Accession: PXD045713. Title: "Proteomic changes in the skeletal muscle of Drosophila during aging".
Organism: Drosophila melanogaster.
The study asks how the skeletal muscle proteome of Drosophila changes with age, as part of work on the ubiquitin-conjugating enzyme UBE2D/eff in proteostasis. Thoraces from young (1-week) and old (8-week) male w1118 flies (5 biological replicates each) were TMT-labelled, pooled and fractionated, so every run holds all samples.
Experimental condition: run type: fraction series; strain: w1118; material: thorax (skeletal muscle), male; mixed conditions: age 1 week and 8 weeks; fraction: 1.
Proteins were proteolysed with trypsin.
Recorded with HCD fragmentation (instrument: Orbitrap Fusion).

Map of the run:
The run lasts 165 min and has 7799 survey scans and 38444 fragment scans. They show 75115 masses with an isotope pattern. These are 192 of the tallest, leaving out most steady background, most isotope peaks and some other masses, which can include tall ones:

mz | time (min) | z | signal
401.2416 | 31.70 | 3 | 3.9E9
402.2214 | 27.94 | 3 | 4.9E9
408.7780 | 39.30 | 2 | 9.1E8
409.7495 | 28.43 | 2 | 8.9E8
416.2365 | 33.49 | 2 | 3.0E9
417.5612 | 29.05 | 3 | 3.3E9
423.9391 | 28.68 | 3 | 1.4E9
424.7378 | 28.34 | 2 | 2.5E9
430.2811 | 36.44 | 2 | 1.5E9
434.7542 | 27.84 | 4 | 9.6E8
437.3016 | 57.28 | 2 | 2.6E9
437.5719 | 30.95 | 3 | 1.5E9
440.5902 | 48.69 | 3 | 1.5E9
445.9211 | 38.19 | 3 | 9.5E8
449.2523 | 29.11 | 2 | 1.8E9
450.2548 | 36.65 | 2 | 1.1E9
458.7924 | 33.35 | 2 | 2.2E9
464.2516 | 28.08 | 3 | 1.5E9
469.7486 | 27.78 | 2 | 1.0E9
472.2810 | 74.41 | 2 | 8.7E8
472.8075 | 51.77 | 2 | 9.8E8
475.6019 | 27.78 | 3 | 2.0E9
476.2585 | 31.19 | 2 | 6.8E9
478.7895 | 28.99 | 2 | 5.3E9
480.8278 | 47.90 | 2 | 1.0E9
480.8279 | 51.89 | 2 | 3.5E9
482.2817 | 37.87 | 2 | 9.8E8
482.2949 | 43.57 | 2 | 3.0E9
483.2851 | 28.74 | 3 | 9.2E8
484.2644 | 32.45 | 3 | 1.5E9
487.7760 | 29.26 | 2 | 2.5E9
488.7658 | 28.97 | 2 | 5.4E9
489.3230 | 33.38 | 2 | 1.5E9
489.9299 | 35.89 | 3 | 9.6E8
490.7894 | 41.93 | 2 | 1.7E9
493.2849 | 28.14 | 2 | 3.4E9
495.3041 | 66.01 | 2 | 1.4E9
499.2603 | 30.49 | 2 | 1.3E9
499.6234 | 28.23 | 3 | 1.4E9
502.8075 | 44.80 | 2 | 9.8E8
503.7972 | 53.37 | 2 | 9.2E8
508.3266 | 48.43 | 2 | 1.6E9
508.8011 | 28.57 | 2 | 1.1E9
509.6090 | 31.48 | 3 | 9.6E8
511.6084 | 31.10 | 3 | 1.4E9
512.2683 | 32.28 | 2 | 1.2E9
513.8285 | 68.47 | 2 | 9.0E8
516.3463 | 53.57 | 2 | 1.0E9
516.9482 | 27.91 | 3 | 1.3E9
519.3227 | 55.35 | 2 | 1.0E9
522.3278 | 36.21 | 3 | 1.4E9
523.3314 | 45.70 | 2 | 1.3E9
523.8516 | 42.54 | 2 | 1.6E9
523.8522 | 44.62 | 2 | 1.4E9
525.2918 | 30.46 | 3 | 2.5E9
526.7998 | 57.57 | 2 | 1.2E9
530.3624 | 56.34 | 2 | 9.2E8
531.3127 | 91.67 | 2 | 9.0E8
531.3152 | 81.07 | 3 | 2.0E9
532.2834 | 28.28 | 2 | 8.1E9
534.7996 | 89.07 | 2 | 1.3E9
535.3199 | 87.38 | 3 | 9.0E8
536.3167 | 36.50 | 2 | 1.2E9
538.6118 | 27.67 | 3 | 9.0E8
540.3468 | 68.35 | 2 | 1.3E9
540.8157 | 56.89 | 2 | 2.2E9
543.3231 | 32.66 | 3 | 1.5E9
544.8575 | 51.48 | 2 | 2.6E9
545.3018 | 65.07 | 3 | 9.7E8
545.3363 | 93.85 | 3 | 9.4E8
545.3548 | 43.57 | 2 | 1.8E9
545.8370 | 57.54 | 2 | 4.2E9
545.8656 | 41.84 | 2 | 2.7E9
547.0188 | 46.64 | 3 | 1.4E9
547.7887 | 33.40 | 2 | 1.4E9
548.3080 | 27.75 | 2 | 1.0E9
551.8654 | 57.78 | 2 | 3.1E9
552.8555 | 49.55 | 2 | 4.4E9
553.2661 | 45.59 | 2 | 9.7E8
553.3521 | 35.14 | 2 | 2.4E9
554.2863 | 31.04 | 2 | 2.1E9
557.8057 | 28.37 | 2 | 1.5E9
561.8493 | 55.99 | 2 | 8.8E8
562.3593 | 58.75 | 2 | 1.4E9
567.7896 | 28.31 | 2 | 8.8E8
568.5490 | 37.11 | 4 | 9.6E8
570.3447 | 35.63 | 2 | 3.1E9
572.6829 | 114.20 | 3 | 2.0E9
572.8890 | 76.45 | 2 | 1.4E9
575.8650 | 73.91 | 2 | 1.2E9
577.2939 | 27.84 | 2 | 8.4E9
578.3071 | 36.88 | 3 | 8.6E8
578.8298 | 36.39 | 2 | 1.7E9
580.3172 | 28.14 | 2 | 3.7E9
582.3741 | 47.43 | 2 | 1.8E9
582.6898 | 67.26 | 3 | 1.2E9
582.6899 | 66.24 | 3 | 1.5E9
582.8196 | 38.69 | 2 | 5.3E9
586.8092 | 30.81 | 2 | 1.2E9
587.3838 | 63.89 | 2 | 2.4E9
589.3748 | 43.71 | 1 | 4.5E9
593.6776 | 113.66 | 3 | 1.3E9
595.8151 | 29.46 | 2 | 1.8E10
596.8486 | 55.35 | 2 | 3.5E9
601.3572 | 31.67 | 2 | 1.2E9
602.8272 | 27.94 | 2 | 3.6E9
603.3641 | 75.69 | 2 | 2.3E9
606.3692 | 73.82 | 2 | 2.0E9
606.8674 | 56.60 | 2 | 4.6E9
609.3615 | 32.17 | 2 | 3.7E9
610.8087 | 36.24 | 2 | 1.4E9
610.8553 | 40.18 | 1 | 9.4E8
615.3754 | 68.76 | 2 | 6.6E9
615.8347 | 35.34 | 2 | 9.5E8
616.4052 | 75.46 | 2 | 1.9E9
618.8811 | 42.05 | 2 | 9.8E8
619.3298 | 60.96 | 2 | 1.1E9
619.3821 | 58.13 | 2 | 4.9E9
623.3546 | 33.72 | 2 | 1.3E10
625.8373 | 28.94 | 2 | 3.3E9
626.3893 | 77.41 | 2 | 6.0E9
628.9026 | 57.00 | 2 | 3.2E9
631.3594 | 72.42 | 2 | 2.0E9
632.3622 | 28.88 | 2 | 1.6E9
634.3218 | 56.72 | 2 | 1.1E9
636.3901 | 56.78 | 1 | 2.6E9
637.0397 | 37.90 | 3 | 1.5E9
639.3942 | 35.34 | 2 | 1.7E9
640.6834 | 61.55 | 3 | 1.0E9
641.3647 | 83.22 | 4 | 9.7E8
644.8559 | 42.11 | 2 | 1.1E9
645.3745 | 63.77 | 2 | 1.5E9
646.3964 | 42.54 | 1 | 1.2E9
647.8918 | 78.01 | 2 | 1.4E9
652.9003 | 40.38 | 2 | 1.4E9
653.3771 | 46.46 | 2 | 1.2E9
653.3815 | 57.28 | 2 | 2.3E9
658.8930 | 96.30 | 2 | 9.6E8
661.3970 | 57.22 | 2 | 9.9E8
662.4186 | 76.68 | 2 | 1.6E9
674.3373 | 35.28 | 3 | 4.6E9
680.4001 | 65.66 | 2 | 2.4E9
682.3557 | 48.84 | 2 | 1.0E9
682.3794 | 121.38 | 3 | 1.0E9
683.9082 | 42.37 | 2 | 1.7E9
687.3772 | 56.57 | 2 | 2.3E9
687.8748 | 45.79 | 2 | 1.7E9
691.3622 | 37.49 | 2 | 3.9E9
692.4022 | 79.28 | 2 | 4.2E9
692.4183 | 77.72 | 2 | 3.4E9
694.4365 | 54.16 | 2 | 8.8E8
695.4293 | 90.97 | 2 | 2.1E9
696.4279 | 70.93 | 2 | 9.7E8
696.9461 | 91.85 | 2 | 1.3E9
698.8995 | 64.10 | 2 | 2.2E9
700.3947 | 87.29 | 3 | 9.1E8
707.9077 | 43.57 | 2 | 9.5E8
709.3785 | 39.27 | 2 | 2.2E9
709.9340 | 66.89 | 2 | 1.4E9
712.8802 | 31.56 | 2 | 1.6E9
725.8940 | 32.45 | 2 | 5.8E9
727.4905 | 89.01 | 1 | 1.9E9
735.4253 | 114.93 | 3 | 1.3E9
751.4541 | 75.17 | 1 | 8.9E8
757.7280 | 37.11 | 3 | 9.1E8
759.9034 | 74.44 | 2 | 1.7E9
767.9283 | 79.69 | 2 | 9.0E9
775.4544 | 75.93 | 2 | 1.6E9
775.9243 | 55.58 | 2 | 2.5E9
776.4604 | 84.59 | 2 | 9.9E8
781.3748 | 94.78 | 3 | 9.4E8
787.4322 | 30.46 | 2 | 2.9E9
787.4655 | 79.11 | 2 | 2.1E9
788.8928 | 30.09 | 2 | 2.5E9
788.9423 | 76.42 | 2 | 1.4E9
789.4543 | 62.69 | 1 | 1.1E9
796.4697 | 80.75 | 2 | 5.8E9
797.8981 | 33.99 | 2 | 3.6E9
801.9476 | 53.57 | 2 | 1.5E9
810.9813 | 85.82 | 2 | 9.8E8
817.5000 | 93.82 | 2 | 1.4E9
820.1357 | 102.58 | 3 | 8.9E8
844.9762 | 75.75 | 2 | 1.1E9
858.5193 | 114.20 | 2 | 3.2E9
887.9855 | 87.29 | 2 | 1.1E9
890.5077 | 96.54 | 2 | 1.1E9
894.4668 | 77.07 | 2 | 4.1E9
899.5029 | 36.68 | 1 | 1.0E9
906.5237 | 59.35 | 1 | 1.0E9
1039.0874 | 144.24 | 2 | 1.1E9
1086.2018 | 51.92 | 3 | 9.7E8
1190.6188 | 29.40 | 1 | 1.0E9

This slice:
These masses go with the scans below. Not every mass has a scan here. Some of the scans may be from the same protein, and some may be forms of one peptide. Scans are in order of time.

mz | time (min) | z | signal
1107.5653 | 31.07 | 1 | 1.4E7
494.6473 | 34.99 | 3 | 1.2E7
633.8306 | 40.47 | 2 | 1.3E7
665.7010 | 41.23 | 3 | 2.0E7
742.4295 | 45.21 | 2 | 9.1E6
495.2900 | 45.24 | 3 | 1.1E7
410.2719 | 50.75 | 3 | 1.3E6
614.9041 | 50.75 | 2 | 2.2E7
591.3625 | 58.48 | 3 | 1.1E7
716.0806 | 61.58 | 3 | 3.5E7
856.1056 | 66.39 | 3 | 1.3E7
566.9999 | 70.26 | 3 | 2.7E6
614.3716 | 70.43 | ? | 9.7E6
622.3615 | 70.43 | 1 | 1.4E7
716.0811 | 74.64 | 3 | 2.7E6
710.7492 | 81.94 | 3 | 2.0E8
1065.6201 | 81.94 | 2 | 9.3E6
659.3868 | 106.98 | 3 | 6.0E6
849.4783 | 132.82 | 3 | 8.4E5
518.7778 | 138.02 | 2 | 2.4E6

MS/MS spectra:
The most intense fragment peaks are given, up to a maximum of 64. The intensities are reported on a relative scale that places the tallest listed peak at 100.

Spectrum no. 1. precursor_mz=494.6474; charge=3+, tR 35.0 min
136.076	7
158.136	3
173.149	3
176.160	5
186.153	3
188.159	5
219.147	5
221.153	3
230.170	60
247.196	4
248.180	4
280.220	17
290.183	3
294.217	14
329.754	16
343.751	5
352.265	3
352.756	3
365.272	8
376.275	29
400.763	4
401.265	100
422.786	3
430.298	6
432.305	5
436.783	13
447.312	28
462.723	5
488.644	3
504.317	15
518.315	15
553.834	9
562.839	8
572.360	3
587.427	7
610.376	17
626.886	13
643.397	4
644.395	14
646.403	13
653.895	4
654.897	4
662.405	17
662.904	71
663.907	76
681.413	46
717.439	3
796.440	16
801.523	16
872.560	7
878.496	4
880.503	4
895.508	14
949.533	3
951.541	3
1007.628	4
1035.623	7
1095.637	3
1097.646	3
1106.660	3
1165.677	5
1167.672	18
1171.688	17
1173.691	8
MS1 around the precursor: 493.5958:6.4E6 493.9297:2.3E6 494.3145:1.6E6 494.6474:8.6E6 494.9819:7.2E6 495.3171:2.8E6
Best candidate: (tmt)-K(tmt)VDAYAK(tmt)
Certainty: almost certain, 99%
Other candidates: -
Assignments: 136.076 immonium Y, 230.170 tag ion, 294.217 b(1)++, 343.751 b(2)++, 376.275 y(1), 401.265 b(3)++, 436.783 b(4)++, 447.312 y(2), 488.644 parent-H2O+++, 518.315 b(5)++, 553.834 b(6)++, 587.427 b(1), 610.376 y(3), 681.413 y(4), 796.440 y(5), 801.523 b(3), 872.560 b(4), 895.508 y(6), 1007.628 a(5), 1035.623 b(5), 1106.660 b(6)

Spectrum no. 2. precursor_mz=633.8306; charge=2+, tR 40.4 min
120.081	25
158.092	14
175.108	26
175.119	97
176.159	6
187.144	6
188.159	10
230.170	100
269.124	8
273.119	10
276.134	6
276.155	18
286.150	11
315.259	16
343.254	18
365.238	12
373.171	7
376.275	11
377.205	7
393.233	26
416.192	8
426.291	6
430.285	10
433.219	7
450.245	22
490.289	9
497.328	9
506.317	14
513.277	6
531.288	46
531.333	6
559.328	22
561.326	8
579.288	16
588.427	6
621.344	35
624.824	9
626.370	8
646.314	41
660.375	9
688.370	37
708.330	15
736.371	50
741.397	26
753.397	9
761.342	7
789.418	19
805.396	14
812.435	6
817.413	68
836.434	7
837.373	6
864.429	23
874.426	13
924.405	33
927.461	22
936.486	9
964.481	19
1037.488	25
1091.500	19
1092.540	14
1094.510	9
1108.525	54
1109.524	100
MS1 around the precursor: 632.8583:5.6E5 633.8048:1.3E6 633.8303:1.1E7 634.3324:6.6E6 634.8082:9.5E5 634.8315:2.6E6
Best candidate: (tmt)-LSEEEFQR
Certainty: almost certain, 99%
Other candidates: -
Assignments: 120.081 immonium F, 158.092 y(1)-NH3, 175.119 y(1), 230.170 tag ion, 286.150 y(2)-NH3, 315.259 a(1), 343.254 b(1), 430.285 b(2), 433.219 y(3)-NH3, 450.245 y(3), 531.333 a(3), 559.328 b(3), 579.288 y(4), 624.824 parent-H2O++, 660.375 a(4), 688.370 b(4), 708.330 y(5), 789.418 a(5), 817.413 b(5), 837.373 y(6), 924.405 y(7), 936.486 a(6), 964.481 b(6), 1092.540 b(7)

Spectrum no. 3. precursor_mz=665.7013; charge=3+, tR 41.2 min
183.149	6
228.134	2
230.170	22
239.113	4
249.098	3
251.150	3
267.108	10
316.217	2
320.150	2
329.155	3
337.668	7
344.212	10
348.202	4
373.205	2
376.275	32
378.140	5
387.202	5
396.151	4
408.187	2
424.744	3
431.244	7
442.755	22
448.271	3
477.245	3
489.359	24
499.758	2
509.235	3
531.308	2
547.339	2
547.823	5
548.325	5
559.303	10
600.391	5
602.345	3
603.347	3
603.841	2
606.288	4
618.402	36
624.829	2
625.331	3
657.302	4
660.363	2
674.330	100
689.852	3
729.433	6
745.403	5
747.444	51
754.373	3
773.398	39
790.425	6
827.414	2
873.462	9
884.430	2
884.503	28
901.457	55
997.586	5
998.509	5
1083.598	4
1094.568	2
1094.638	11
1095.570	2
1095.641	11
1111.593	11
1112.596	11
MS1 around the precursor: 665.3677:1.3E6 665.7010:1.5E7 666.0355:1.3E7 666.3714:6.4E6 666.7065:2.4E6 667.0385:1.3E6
Best candidate: (tmt)-NSQDVQPLHEEIK(tmt)
Certainty: almost certain, 99%
Other candidates: -
Assignments: 228.134 int VQ, 230.170 tag ion, 239.113 int HE-CO, 249.098 int HE-H2O, 251.150 int LH, 267.108 int HE, 316.217 a(1), 344.212 b(1), 348.202 int PLH, 376.275 y(1), 378.140 int HEE-H2O, 396.151 int HEE, 431.244 b(2), 442.755 y(5)++, 477.245 int PLHE, 489.359 y(2), 509.235 int LHEE, 531.308 a(3), 547.823 y(7)++, 548.325 y(7)++ M+1, 559.303 b(3), 600.391 y(3)-H2O, 606.288 int PLHEE, 618.402 y(3), 624.829 b(9)++, 625.331 b(9)++ M+1, 657.302 b(4)-NH3, 674.330 b(4), 729.433 y(4)-H2O, 745.403 a(5), 747.444 y(4), 773.398 b(5), 873.462 a(6), 884.430 b(6)-NH3, 884.503 y(5), 901.457 b(6), 997.586 y(6), 998.509 b(7), 1083.598 a(8), 1094.568 b(8)-NH3, 1094.638 y(7), 1095.570 b(8)-NH3 M+1, 1095.641 y(7) M+1, 1111.593 b(8), 1112.596 b(8) M+1

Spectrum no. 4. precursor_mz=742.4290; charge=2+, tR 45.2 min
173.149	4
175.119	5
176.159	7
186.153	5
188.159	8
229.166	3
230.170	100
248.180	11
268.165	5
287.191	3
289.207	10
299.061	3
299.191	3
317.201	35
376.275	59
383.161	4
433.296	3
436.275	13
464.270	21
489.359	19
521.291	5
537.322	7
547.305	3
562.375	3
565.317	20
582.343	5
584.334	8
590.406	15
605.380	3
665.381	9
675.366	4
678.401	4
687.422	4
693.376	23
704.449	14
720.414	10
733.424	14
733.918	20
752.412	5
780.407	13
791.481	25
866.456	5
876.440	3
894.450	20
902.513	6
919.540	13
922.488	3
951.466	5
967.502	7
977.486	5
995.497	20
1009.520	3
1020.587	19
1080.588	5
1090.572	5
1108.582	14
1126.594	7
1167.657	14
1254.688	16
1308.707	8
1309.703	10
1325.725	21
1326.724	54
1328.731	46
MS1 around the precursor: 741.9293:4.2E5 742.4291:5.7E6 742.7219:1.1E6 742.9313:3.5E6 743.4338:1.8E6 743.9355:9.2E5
Best candidate: (tmt)-SFTQSNTLK(tmt)
Certainty: almost certain, 99%
Other candidates: -
Assignments: 230.170 tag ion, 289.207 a(1), 317.201 b(1), 376.275 y(1), 436.275 a(2), 464.270 b(2), 489.359 y(2), 537.322 a(3), 547.305 b(3)-H2O, 565.317 b(3), 584.334 y(8)++, 590.406 y(3), 665.381 a(4), 675.366 b(4)-H2O, 687.422 y(4)-NH3, 693.376 b(4), 704.449 y(4), 733.424 parent-H2O++, 733.918 parent-NH3++, 752.412 a(5), 780.407 b(5), 791.481 y(5), 866.456 a(6), 876.440 b(6)-H2O, 894.450 b(6), 902.513 y(6)-NH3, 919.540 y(6), 967.502 a(7), 977.486 b(7)-H2O, 995.497 b(7), 1020.587 y(7), 1080.588 a(8), 1090.572 b(8)-H2O, 1108.582 b(8), 1167.657 y(8)

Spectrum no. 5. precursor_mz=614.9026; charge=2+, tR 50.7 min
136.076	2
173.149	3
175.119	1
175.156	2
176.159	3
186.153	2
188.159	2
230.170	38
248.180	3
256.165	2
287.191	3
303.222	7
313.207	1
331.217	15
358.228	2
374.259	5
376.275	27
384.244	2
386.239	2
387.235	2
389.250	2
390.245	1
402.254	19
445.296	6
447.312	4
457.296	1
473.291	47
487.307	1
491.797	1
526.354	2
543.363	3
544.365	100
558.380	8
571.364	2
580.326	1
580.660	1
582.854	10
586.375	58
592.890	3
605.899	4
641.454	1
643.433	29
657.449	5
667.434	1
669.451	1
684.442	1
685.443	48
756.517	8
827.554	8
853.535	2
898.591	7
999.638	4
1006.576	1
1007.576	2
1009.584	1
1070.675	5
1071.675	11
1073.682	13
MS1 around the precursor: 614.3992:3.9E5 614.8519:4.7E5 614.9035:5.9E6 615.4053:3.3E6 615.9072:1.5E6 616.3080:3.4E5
Best candidate: (tmt)-TAAIVPAK(tmt)
Certainty: almost certain, 99%
Other candidates: -
Assignments: 230.170 tag ion, 256.165 int AAI, 303.222 a(1), 331.217 b(1), 374.259 a(2), 376.275 y(1), 384.244 b(2)-H2O, 402.254 b(2), 445.296 a(3), 447.312 y(2), 473.291 b(3), 526.354 y(3)-H2O, 544.365 y(3), 558.380 a(4), 586.375 b(4), 605.899 parent-H2O++, 643.433 y(4), 657.449 a(5), 667.434 b(5)-H2O, 685.443 b(5), 756.517 y(5), 827.554 y(6), 853.535 b(7), 898.591 y(7)

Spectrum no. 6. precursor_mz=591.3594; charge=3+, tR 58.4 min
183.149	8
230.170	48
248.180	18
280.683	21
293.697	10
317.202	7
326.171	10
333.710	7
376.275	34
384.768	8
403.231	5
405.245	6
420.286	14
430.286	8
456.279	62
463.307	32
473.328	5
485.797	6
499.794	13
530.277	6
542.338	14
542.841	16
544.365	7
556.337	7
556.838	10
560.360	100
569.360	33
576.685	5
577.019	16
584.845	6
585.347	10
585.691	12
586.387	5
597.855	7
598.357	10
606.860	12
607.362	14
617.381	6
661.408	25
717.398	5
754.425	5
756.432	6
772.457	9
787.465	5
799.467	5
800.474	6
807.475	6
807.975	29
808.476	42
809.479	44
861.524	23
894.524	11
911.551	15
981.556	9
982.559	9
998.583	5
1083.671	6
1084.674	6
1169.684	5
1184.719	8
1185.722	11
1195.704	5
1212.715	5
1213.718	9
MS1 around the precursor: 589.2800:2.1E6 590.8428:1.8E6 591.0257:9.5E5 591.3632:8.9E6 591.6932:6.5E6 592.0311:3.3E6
Best candidate: (tmt)-SIRPIDSLTPSK(tmt)
Certainty: almost certain, 99%
Other candidates: -
Assignments: 230.170 tag ion, 280.683 y(3)++, 293.697 b(3)++, 317.202 b(1), 326.171 int PID, 333.710 b(4)-NH3++, 376.275 y(1), 430.286 b(2), 456.279 b(6)++, 463.307 y(2), 499.794 b(7)++, 556.337 b(8)++, 556.838 b(8)++ M+1, 560.360 y(3), 569.360 b(3)-NH3, 584.845 y(9)-H2O++, 586.387 b(3), 597.855 b(9)-H2O++, 598.357 b(9)-H2O++ M+1, 606.860 b(9)++, 607.362 b(9)++ M+1, 661.408 y(4), 861.524 y(6), 894.524 b(6)-NH3, 911.551 b(6), 981.556 b(7)-NH3, 982.559 b(7)-NH3 M+1, 998.583 b(7), 1184.719 a(9), 1185.722 a(9) M+1, 1212.715 b(9)

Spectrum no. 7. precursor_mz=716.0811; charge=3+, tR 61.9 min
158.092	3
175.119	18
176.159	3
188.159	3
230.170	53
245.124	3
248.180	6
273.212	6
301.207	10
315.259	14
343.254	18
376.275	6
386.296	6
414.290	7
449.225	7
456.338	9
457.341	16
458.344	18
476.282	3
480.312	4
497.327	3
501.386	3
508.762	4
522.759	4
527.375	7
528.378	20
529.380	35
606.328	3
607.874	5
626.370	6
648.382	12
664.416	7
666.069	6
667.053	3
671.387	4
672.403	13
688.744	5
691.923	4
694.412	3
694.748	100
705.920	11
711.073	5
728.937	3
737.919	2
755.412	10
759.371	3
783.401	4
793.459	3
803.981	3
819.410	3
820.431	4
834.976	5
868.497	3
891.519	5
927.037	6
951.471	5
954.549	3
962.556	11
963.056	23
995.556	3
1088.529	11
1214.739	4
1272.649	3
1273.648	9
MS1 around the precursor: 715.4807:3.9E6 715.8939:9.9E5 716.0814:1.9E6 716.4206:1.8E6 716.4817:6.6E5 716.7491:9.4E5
Best candidate: (tmt)-ALM(ox)EEIGQK(tmt)PVTLSR
Certainty: almost certain, 99%
Other candidates: -
Assignments: 158.092 y(1)-NH3, 175.119 y(1), 230.170 tag ion, 245.124 y(2)-NH3, 273.212 a(1), 301.207 b(1), 386.296 a(2), 414.290 b(2), 476.282 y(4), 497.327 b(3)-CH4SO, 607.874 y(9)++, 626.370 b(4)-CH4SO, 664.416 y(10)++, 672.403 y(6), 694.748 parent-CH4SO+++, 728.937 y(11)++, 737.919 b(9)++, 755.412 b(5)-CH4SO, 793.459 y(12)++, 819.410 b(5), 868.497 b(6)-CH4SO, 1214.739 y(9)

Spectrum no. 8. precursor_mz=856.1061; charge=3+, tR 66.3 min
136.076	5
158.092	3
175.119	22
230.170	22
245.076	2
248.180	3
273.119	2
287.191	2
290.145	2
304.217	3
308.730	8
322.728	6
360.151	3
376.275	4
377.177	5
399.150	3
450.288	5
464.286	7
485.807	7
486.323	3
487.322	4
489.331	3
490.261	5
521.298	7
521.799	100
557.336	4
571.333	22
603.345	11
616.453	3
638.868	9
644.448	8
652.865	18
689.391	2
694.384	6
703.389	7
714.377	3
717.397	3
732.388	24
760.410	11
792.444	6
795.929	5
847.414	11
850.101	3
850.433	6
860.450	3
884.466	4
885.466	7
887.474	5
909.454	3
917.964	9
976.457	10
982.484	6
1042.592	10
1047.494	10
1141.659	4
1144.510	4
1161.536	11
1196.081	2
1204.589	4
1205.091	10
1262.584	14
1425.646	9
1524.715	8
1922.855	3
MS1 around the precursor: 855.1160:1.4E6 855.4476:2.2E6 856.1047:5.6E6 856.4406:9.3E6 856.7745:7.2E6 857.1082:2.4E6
Best candidate: (tmt)-GK(tmt)PGEDVYTNAEDELLSDR
Certainty: almost certain, 99%
Other candidates: -
Assignments: 136.076 immonium Y, 158.092 y(1)-NH3, 175.119 y(1), 230.170 tag ion, 245.076 int ED, 273.119 y(2)-NH3, 287.191 b(1), 290.145 y(2), 322.728 b(2)++, 360.151 y(3)-NH3, 377.177 y(3), 399.150 int PGED, 464.286 b(5)++, 490.261 y(4), 521.799 b(6)++, 571.333 b(7)++, 603.345 y(5), 616.453 a(2), 644.448 b(2), 652.865 b(8)++, 694.384 b(9)-H2O++, 703.389 b(9)++, 714.377 y(6)-H2O, 732.388 y(6), 760.410 b(10)++, 795.929 b(11)++, 847.414 y(7), 850.101 parent-H2O+++, 850.433 parent-NH3+++, 860.450 b(12)++, 909.454 b(13)-NH3++, 917.964 b(13)++, 976.457 y(8), 982.484 b(14)++, 1042.592 b(6), 1047.494 y(9), 1141.659 b(7), 1144.510 y(10)-NH3, 1161.536 y(10), 1262.584 y(11), 1425.646 y(12), 1524.715 y(13), 1922.855 y(17)

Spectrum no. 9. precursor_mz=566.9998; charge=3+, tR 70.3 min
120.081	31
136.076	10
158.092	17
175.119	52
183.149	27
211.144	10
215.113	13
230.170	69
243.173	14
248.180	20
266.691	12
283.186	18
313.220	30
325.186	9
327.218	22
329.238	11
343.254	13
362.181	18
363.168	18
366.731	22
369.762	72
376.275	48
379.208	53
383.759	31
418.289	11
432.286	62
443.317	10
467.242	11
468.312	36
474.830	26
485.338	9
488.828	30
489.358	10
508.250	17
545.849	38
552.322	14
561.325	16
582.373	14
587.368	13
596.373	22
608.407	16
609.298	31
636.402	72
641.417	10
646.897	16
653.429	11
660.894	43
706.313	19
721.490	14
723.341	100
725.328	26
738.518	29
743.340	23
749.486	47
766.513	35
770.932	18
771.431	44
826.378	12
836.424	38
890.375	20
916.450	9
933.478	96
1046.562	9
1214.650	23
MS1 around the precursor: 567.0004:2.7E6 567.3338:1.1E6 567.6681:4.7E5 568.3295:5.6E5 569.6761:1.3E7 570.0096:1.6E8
Best candidate: (tmt)-VRPALPINTEFGR
Certainty: almost certain, 99%
Other candidates: -
Assignments: 120.081 immonium F, 158.092 y(1)-NH3, 175.119 y(1), 183.149 int LP-CO, 211.144 int LP, 215.113 y(2)-NH3, 230.170 tag ion, 243.173 b(2)++, 283.186 b(3)-NH3++, 325.186 int PIN, 327.218 b(4)++, 329.238 b(1), 379.208 y(3), 383.759 b(5)++, 432.286 b(6)++, 467.242 y(8)++, 468.312 b(2)-NH3, 485.338 b(2), 488.828 b(7)++, 508.250 y(4), 545.849 b(8)++, 561.325 parent-NH3+++, 587.368 b(9)-H2O++, 596.373 b(9)++, 609.298 y(5), 636.402 b(4)-NH3, 653.429 b(4), 660.894 b(10)++, 706.313 y(6)-NH3, 723.341 y(6), 738.518 a(5), 749.486 b(5)-NH3, 766.513 b(5), 836.424 y(7), 916.450 y(8)-NH3, 933.478 y(8), 1046.562 y(9), 1214.650 y(11)

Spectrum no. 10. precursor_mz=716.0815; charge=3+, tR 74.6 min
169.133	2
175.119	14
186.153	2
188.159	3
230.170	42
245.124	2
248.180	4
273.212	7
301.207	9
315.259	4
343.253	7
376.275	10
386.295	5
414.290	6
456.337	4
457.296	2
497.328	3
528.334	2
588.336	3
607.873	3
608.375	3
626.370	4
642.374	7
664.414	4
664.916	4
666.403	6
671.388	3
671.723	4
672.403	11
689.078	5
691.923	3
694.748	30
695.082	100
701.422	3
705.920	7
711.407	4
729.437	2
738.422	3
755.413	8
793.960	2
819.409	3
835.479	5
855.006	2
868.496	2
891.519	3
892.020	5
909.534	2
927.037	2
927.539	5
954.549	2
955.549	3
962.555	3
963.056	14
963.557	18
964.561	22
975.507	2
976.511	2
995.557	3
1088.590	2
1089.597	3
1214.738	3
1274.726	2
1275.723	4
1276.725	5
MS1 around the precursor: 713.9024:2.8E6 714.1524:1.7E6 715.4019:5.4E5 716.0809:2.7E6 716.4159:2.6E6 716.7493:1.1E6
The same precursor as scan 7, but 13 min later. Shared peaks include that scan's b(1), b(2), b(5), y(1), y(6), y(9), y(9)++ and y(10)++.
Best candidate: (tmt)-ALM(ox)EEIGQK(tmt)PVTLSR
Certainty: highly likely, 90%
Other candidates: -
Assignments: 175.119 y(1), 230.170 tag ion, 245.124 y(2)-NH3, 273.212 a(1), 301.207 b(1), 386.295 a(2), 414.290 b(2), 497.328 b(3)-CH4SO, 607.873 y(9)++, 608.375 y(9)++ M+1, 626.370 b(4)-CH4SO, 664.414 y(10)++, 664.916 y(10)++ M+1, 672.403 y(6), 694.748 parent-CH4SO+++, 755.413 b(5)-CH4SO, 819.409 b(5), 868.496 b(6)-CH4SO, 1214.738 y(9)

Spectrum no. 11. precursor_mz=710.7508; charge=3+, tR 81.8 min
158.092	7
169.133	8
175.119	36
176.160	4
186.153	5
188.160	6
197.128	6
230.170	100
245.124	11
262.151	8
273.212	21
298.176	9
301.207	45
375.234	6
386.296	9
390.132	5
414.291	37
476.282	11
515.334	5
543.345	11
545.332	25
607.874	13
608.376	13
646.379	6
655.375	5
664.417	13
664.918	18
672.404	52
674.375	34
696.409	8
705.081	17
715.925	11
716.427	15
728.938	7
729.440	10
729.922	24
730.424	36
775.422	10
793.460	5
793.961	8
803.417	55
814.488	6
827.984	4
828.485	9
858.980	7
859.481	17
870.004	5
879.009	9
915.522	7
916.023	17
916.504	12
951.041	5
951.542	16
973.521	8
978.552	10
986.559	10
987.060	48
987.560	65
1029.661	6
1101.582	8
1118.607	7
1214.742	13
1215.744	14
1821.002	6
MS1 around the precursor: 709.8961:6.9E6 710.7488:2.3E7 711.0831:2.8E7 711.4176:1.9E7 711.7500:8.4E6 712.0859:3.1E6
Compared with scan 7, the neutral mass is about 15.99 Da lighter. Recurring here: scan 7's y(1), y(4), y(6), y(9), y(9)++, y(10)++, y(11)++ and y(12)++. Moved by the same mass, divided by the ion's charge: scan 7's b(5) to 803.417, b(9)++ to 729.922.
Best candidate: (tmt)-ALMEEIGQK(tmt)PVTLSR
Certainty: almost certain, 99%
Other candidates: -
Assignments: 158.092 y(1)-NH3, 169.133 int PV-CO, 175.119 y(1), 197.128 int PV, 230.170 tag ion, 245.124 y(2)-NH3, 262.151 y(2), 273.212 a(1), 298.176 int PVT, 301.207 b(1), 375.234 y(3), 386.296 a(2), 390.132 int MEE, 414.291 b(2), 476.282 y(4), 515.334 y(7)++, 543.345 int GQK(tmt), 545.332 b(3), 607.874 y(9)++, 608.376 y(9)++ M+1, 646.379 a(4), 655.375 y(6)-NH3, 664.417 y(10)++, 664.918 y(10)++ M+1, 672.404 y(6), 674.375 b(4), 705.081 parent-NH3+++, 728.938 y(11)++, 729.440 y(11)++ M+1, 729.922 b(9)++, 730.424 b(9)++ M+1, 775.422 a(5), 793.460 y(12)++, 793.961 y(12)++ M+1, 803.417 b(5), 827.984 b(11)++, 858.980 y(13)++, 915.522 y(14)++, 916.504 b(6), 973.521 b(7), 1029.661 y(7), 1101.582 b(8), 1214.742 y(9), 1215.744 y(9) M+1

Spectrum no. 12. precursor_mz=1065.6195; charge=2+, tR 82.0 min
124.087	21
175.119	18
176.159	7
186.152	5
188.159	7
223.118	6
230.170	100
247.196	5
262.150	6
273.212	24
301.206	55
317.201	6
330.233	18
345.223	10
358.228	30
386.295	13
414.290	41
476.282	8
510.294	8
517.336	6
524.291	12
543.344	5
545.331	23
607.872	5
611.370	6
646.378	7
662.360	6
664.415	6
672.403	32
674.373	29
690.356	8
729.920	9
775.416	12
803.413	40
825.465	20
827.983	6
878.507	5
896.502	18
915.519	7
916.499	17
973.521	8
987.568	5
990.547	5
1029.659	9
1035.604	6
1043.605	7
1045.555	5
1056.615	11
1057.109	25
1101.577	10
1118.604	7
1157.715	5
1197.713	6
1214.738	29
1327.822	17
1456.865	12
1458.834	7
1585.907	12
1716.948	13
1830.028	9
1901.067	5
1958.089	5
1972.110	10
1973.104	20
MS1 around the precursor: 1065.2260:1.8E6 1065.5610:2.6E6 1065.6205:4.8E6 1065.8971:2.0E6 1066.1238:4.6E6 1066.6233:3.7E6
The same neutral mass as scan 11, in a different charge state and at about the same time. The peaks in common include that scan's y(2), y(4), y(6), y(7), y(9), y(9)++, y(10)++ and y(14)++.
Best candidate: (tmt)-ALMEEIGQK(tmt)PVTLSR
Certainty: almost certain, 99%
Other candidates: -
Assignments: 175.119 y(1), 230.170 tag ion, 262.150 y(2), 273.212 a(1), 301.206 b(1), 386.295 a(2), 414.290 b(2), 476.282 y(4), 517.336 a(3), 543.344 int GQK(tmt), 545.331 b(3), 607.872 y(9)++, 646.378 a(4), 664.415 y(10)++, 672.403 y(6), 674.373 b(4), 729.920 b(9)++, 775.416 a(5), 803.413 b(5), 827.983 b(11)++, 878.507 b(12)++, 915.519 y(14)++, 916.499 b(6), 973.521 b(7), 1029.659 y(7), 1056.615 parent-H2O++, 1057.109 parent-NH3++, 1101.577 b(8), 1157.715 y(8), 1197.713 y(9)-NH3, 1214.738 y(9), 1327.822 y(10), 1456.865 y(11), 1458.834 b(9), 1585.907 y(12), 1716.948 y(13), 1830.028 y(14)

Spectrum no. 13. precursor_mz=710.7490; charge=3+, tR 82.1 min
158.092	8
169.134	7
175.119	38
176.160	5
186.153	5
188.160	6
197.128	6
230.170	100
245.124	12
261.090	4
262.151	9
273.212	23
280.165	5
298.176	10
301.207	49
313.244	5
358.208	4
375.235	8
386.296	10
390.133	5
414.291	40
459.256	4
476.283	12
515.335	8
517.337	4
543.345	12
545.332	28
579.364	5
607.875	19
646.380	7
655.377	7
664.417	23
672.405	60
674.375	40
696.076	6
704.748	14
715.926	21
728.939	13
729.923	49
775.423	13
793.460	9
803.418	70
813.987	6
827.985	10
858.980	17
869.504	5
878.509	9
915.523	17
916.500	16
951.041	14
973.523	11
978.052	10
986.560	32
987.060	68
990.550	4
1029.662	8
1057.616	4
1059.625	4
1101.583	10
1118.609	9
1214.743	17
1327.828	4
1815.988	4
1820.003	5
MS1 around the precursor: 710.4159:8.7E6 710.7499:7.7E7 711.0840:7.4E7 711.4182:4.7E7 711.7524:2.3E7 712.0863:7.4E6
Same neutral mass as scan 12, at another charge and at about the same time. The peaks in common include that scan's y(4), y(6), y(7), y(9), y(9)++, y(10), y(10)++ and y(14)++.
Best candidate: (tmt)-ALMEEIGQK(tmt)PVTLSR
Certainty: almost certain, 99%
Other candidates: -
Assignments: 158.092 y(1)-NH3, 169.134 int PV-CO, 175.119 y(1), 197.128 int PV, 230.170 tag ion, 245.124 y(2)-NH3, 261.090 int ME, 262.151 y(2), 273.212 a(1), 280.165 int PVT-H2O, 298.176 int PVT, 301.207 b(1), 358.208 y(3)-NH3, 375.235 y(3), 386.296 a(2), 390.133 int MEE, 414.291 b(2), 459.256 y(4)-NH3, 476.283 y(4), 515.335 y(7)++, 517.337 a(3), 543.345 int GQK(tmt), 545.332 b(3), 579.364 y(8)++, 607.875 y(9)++, 646.380 a(4), 655.377 y(6)-NH3, 664.417 y(10)++, 672.405 y(6), 674.375 b(4), 704.748 parent-H2O+++, 728.939 y(11)++, 729.923 b(9)++, 775.423 a(5), 793.460 y(12)++, 803.418 b(5), 827.985 b(11)++, 858.980 y(13)++, 869.504 b(12)-H2O++, 878.509 b(12)++, 915.523 y(14)++, 916.500 b(6), 973.523 b(7), 1029.662 y(7), 1101.583 b(8), 1214.743 y(9), 1327.828 y(10)

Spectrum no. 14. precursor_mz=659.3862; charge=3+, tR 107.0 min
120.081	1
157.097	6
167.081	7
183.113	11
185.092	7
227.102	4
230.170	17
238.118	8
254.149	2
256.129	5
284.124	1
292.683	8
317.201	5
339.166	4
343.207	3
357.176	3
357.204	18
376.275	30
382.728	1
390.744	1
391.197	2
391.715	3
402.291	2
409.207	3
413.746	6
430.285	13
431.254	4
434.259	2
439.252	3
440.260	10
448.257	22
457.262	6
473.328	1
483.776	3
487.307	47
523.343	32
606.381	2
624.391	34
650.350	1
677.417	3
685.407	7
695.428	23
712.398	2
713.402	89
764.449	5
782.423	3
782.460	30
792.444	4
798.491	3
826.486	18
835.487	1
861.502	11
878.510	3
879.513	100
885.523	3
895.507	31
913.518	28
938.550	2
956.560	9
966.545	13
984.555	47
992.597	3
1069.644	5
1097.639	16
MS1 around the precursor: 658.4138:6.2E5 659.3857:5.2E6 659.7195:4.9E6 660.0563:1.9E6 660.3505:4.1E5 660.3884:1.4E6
Best candidate: (tmt)-SLGPELSALPSATFK(tmt)
Certainty: almost certain, 99%
Other candidates: -
Assignments: 120.081 immonium F, 157.097 int PS-CO, 167.081 int PS-H2O, 185.092 int PS, 227.102 int PE, 230.170 tag ion, 238.118 int PSA-H2O, 256.129 int PSA, 284.124 int GPE, 317.201 b(1), 357.176 int PSAT, 376.275 y(1), 382.728 y(5)-H2O++, 402.291 a(2), 430.285 b(2), 431.254 y(6)-H2O++, 440.260 y(6)++, 487.307 b(3), 523.343 y(2), 606.381 y(3)-H2O, 624.391 y(3), 677.417 y(4)-H2O, 685.407 a(5), 695.428 y(4), 713.402 b(5), 764.449 y(5)-H2O, 782.460 y(5), 798.491 a(6), 826.486 b(6), 861.502 y(6)-H2O, 879.513 y(6), 885.523 a(7), 895.507 b(7)-H2O, 913.518 b(7), 956.560 a(8), 966.545 b(8)-H2O, 984.555 b(8), 992.597 y(7), 1069.644 a(9), 1097.639 b(9)

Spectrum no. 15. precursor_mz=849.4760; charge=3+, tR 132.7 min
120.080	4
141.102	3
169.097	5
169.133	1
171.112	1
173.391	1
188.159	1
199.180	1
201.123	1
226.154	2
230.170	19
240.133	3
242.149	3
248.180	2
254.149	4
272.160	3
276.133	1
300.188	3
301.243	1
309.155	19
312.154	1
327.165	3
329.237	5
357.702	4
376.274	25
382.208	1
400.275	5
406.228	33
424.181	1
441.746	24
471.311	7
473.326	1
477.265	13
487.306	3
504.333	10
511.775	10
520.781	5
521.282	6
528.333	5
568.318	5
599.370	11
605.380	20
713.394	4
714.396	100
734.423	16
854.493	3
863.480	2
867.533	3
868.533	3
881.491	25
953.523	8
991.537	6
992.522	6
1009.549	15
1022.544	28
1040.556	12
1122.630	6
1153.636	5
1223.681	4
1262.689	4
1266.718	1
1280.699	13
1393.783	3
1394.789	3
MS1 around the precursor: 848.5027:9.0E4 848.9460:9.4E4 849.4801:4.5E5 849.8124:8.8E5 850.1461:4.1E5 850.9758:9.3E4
Best candidate: (tmt)-VAAGADPAASLLGTLQFETQK(tmt)
Certainty: almost certain, 99%
Other candidates: -
Assignments: 120.080 immonium F, 141.102 int PA-CO, 169.097 int PA, 171.112 int LG, 201.123 int SL, 230.170 tag ion, 240.133 int PAA, 242.149 int LQ, 254.149 int ASL-H2O, 272.160 int ASL, 276.133 int QF, 301.243 a(1), 327.165 int PAAS, 329.237 b(1), 376.274 y(1), 400.275 b(2), 471.311 b(3), 487.306 y(2)-NH3, 504.333 y(2), 528.333 b(4), 599.370 b(5), 605.380 y(3), 714.396 b(6), 734.423 y(4), 863.480 y(5)-H2O, 881.491 y(5), 953.523 b(9), 991.537 y(6)-H2O, 992.522 y(6)-NH3, 1009.549 y(6), 1022.544 b(10)-H2O, 1040.556 b(10), 1122.630 y(7), 1153.636 b(11), 1223.681 y(8), 1262.689 y(9)-H2O, 1266.718 b(12), 1280.699 y(9), 1393.783 y(10), 1394.789 y(10) M+1

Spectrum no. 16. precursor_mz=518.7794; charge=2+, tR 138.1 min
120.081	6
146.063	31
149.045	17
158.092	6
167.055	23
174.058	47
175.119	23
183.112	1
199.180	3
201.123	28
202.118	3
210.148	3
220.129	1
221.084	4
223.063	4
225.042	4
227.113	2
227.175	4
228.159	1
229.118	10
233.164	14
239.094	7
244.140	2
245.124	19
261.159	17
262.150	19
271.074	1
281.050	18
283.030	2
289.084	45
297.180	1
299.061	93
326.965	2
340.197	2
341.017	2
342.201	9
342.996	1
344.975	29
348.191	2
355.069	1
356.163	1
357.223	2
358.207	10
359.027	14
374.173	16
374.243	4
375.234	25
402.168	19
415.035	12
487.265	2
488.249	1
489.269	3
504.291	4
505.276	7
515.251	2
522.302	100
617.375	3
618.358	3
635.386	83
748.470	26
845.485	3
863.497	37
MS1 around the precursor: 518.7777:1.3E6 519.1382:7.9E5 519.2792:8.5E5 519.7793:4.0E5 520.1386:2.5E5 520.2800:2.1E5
Best candidate: (ac)-MDLLFLSR
Certainty: almost certain, 99%
Other candidates: -
Assignments: 120.081 immonium F, 146.063 a(1), 158.092 y(1)-NH3, 174.058 b(1), 175.119 y(1), 183.112 int LS-H2O, 199.180 int LL-CO, 201.123 int LS, 227.175 int LL, 229.118 int DL, 233.164 int LF-CO, 244.140 y(2)-H2O, 245.124 y(2)-NH3, 261.159 int LF, 262.150 y(2), 271.074 b(2)-H2O, 289.084 b(2), 342.201 int DLL, 348.191 int FLS, 357.223 y(3)-H2O, 358.207 y(3)-NH3, 374.173 a(3), 374.243 int LLF, 375.234 y(3), 402.168 b(3), 489.269 int DLLF, 504.291 y(4)-H2O, 505.276 y(4)-NH3, 515.251 b(4), 522.302 y(4), 617.375 y(5)-H2O, 618.358 y(5)-NH3, 635.386 y(5), 748.470 y(6), 845.485 y(7)-H2O, 863.497 y(7)

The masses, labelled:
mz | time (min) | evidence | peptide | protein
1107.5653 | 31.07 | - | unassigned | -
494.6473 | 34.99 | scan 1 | (tmt)-K(tmt)VDAYAK(tmt) | Tmem214
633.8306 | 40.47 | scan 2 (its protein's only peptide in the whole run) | (tmt)-LSEEEFQR | Sym (rests on one peptide)
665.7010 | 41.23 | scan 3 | (tmt)-NSQDVQPLHEEIK(tmt) | Pk92B-RC
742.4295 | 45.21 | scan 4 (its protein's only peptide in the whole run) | (tmt)-SFTQSNTLK(tmt) | Cf2 (rests on one peptide)
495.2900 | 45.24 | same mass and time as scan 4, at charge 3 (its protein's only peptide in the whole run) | (tmt)-SFTQSNTLK(tmt) | Cf2 (rests on one peptide)
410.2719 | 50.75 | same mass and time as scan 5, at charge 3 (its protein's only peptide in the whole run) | (tmt)-TAAIVPAK(tmt) | Pde8 (or a close relative) (rests on one peptide)
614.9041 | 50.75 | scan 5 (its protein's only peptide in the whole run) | (tmt)-TAAIVPAK(tmt) | Pde8 (or a close relative) (rests on one peptide)
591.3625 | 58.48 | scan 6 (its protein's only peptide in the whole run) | (tmt)-SIRPIDSLTPSK(tmt) | kuk-RB (rests on one peptide)
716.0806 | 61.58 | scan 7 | (tmt)-ALM(ox)EEIGQK(tmt)PVTLSR | Had1
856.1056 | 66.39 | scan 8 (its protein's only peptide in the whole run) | (tmt)-GK(tmt)PGEDVYTNAEDELLSDR | CG9286 (rests on one peptide)
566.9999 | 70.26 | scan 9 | (tmt)-VRPALPINTEFGR | Pk92B-RC
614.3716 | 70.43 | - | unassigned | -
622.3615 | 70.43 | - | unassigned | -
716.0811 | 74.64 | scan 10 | (tmt)-ALM(ox)EEIGQK(tmt)PVTLSR | Had1
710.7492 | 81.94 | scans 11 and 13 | (tmt)-ALMEEIGQK(tmt)PVTLSR | Had1
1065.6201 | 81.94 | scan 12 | (tmt)-ALMEEIGQK(tmt)PVTLSR | Had1
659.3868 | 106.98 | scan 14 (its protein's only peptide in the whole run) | (tmt)-SLGPELSALPSATFK(tmt) | Nrx-1 (rests on one peptide)
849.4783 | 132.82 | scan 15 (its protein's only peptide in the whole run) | (tmt)-VAAGADPAASLLGTLQFETQK(tmt) | RE63961p (B7FNQ9) (rests on one peptide)
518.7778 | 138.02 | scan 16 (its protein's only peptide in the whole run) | (ac)-MDLLFLSR | allantoinase (Q7JZT9) (rests on one peptide)

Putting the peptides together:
- Scans 3 and 9: 2 peptides of FI02066p (Pk92B-RC, B9EQQ2). These scans cover residues 624-636 and 854-866 of its 1367 residues.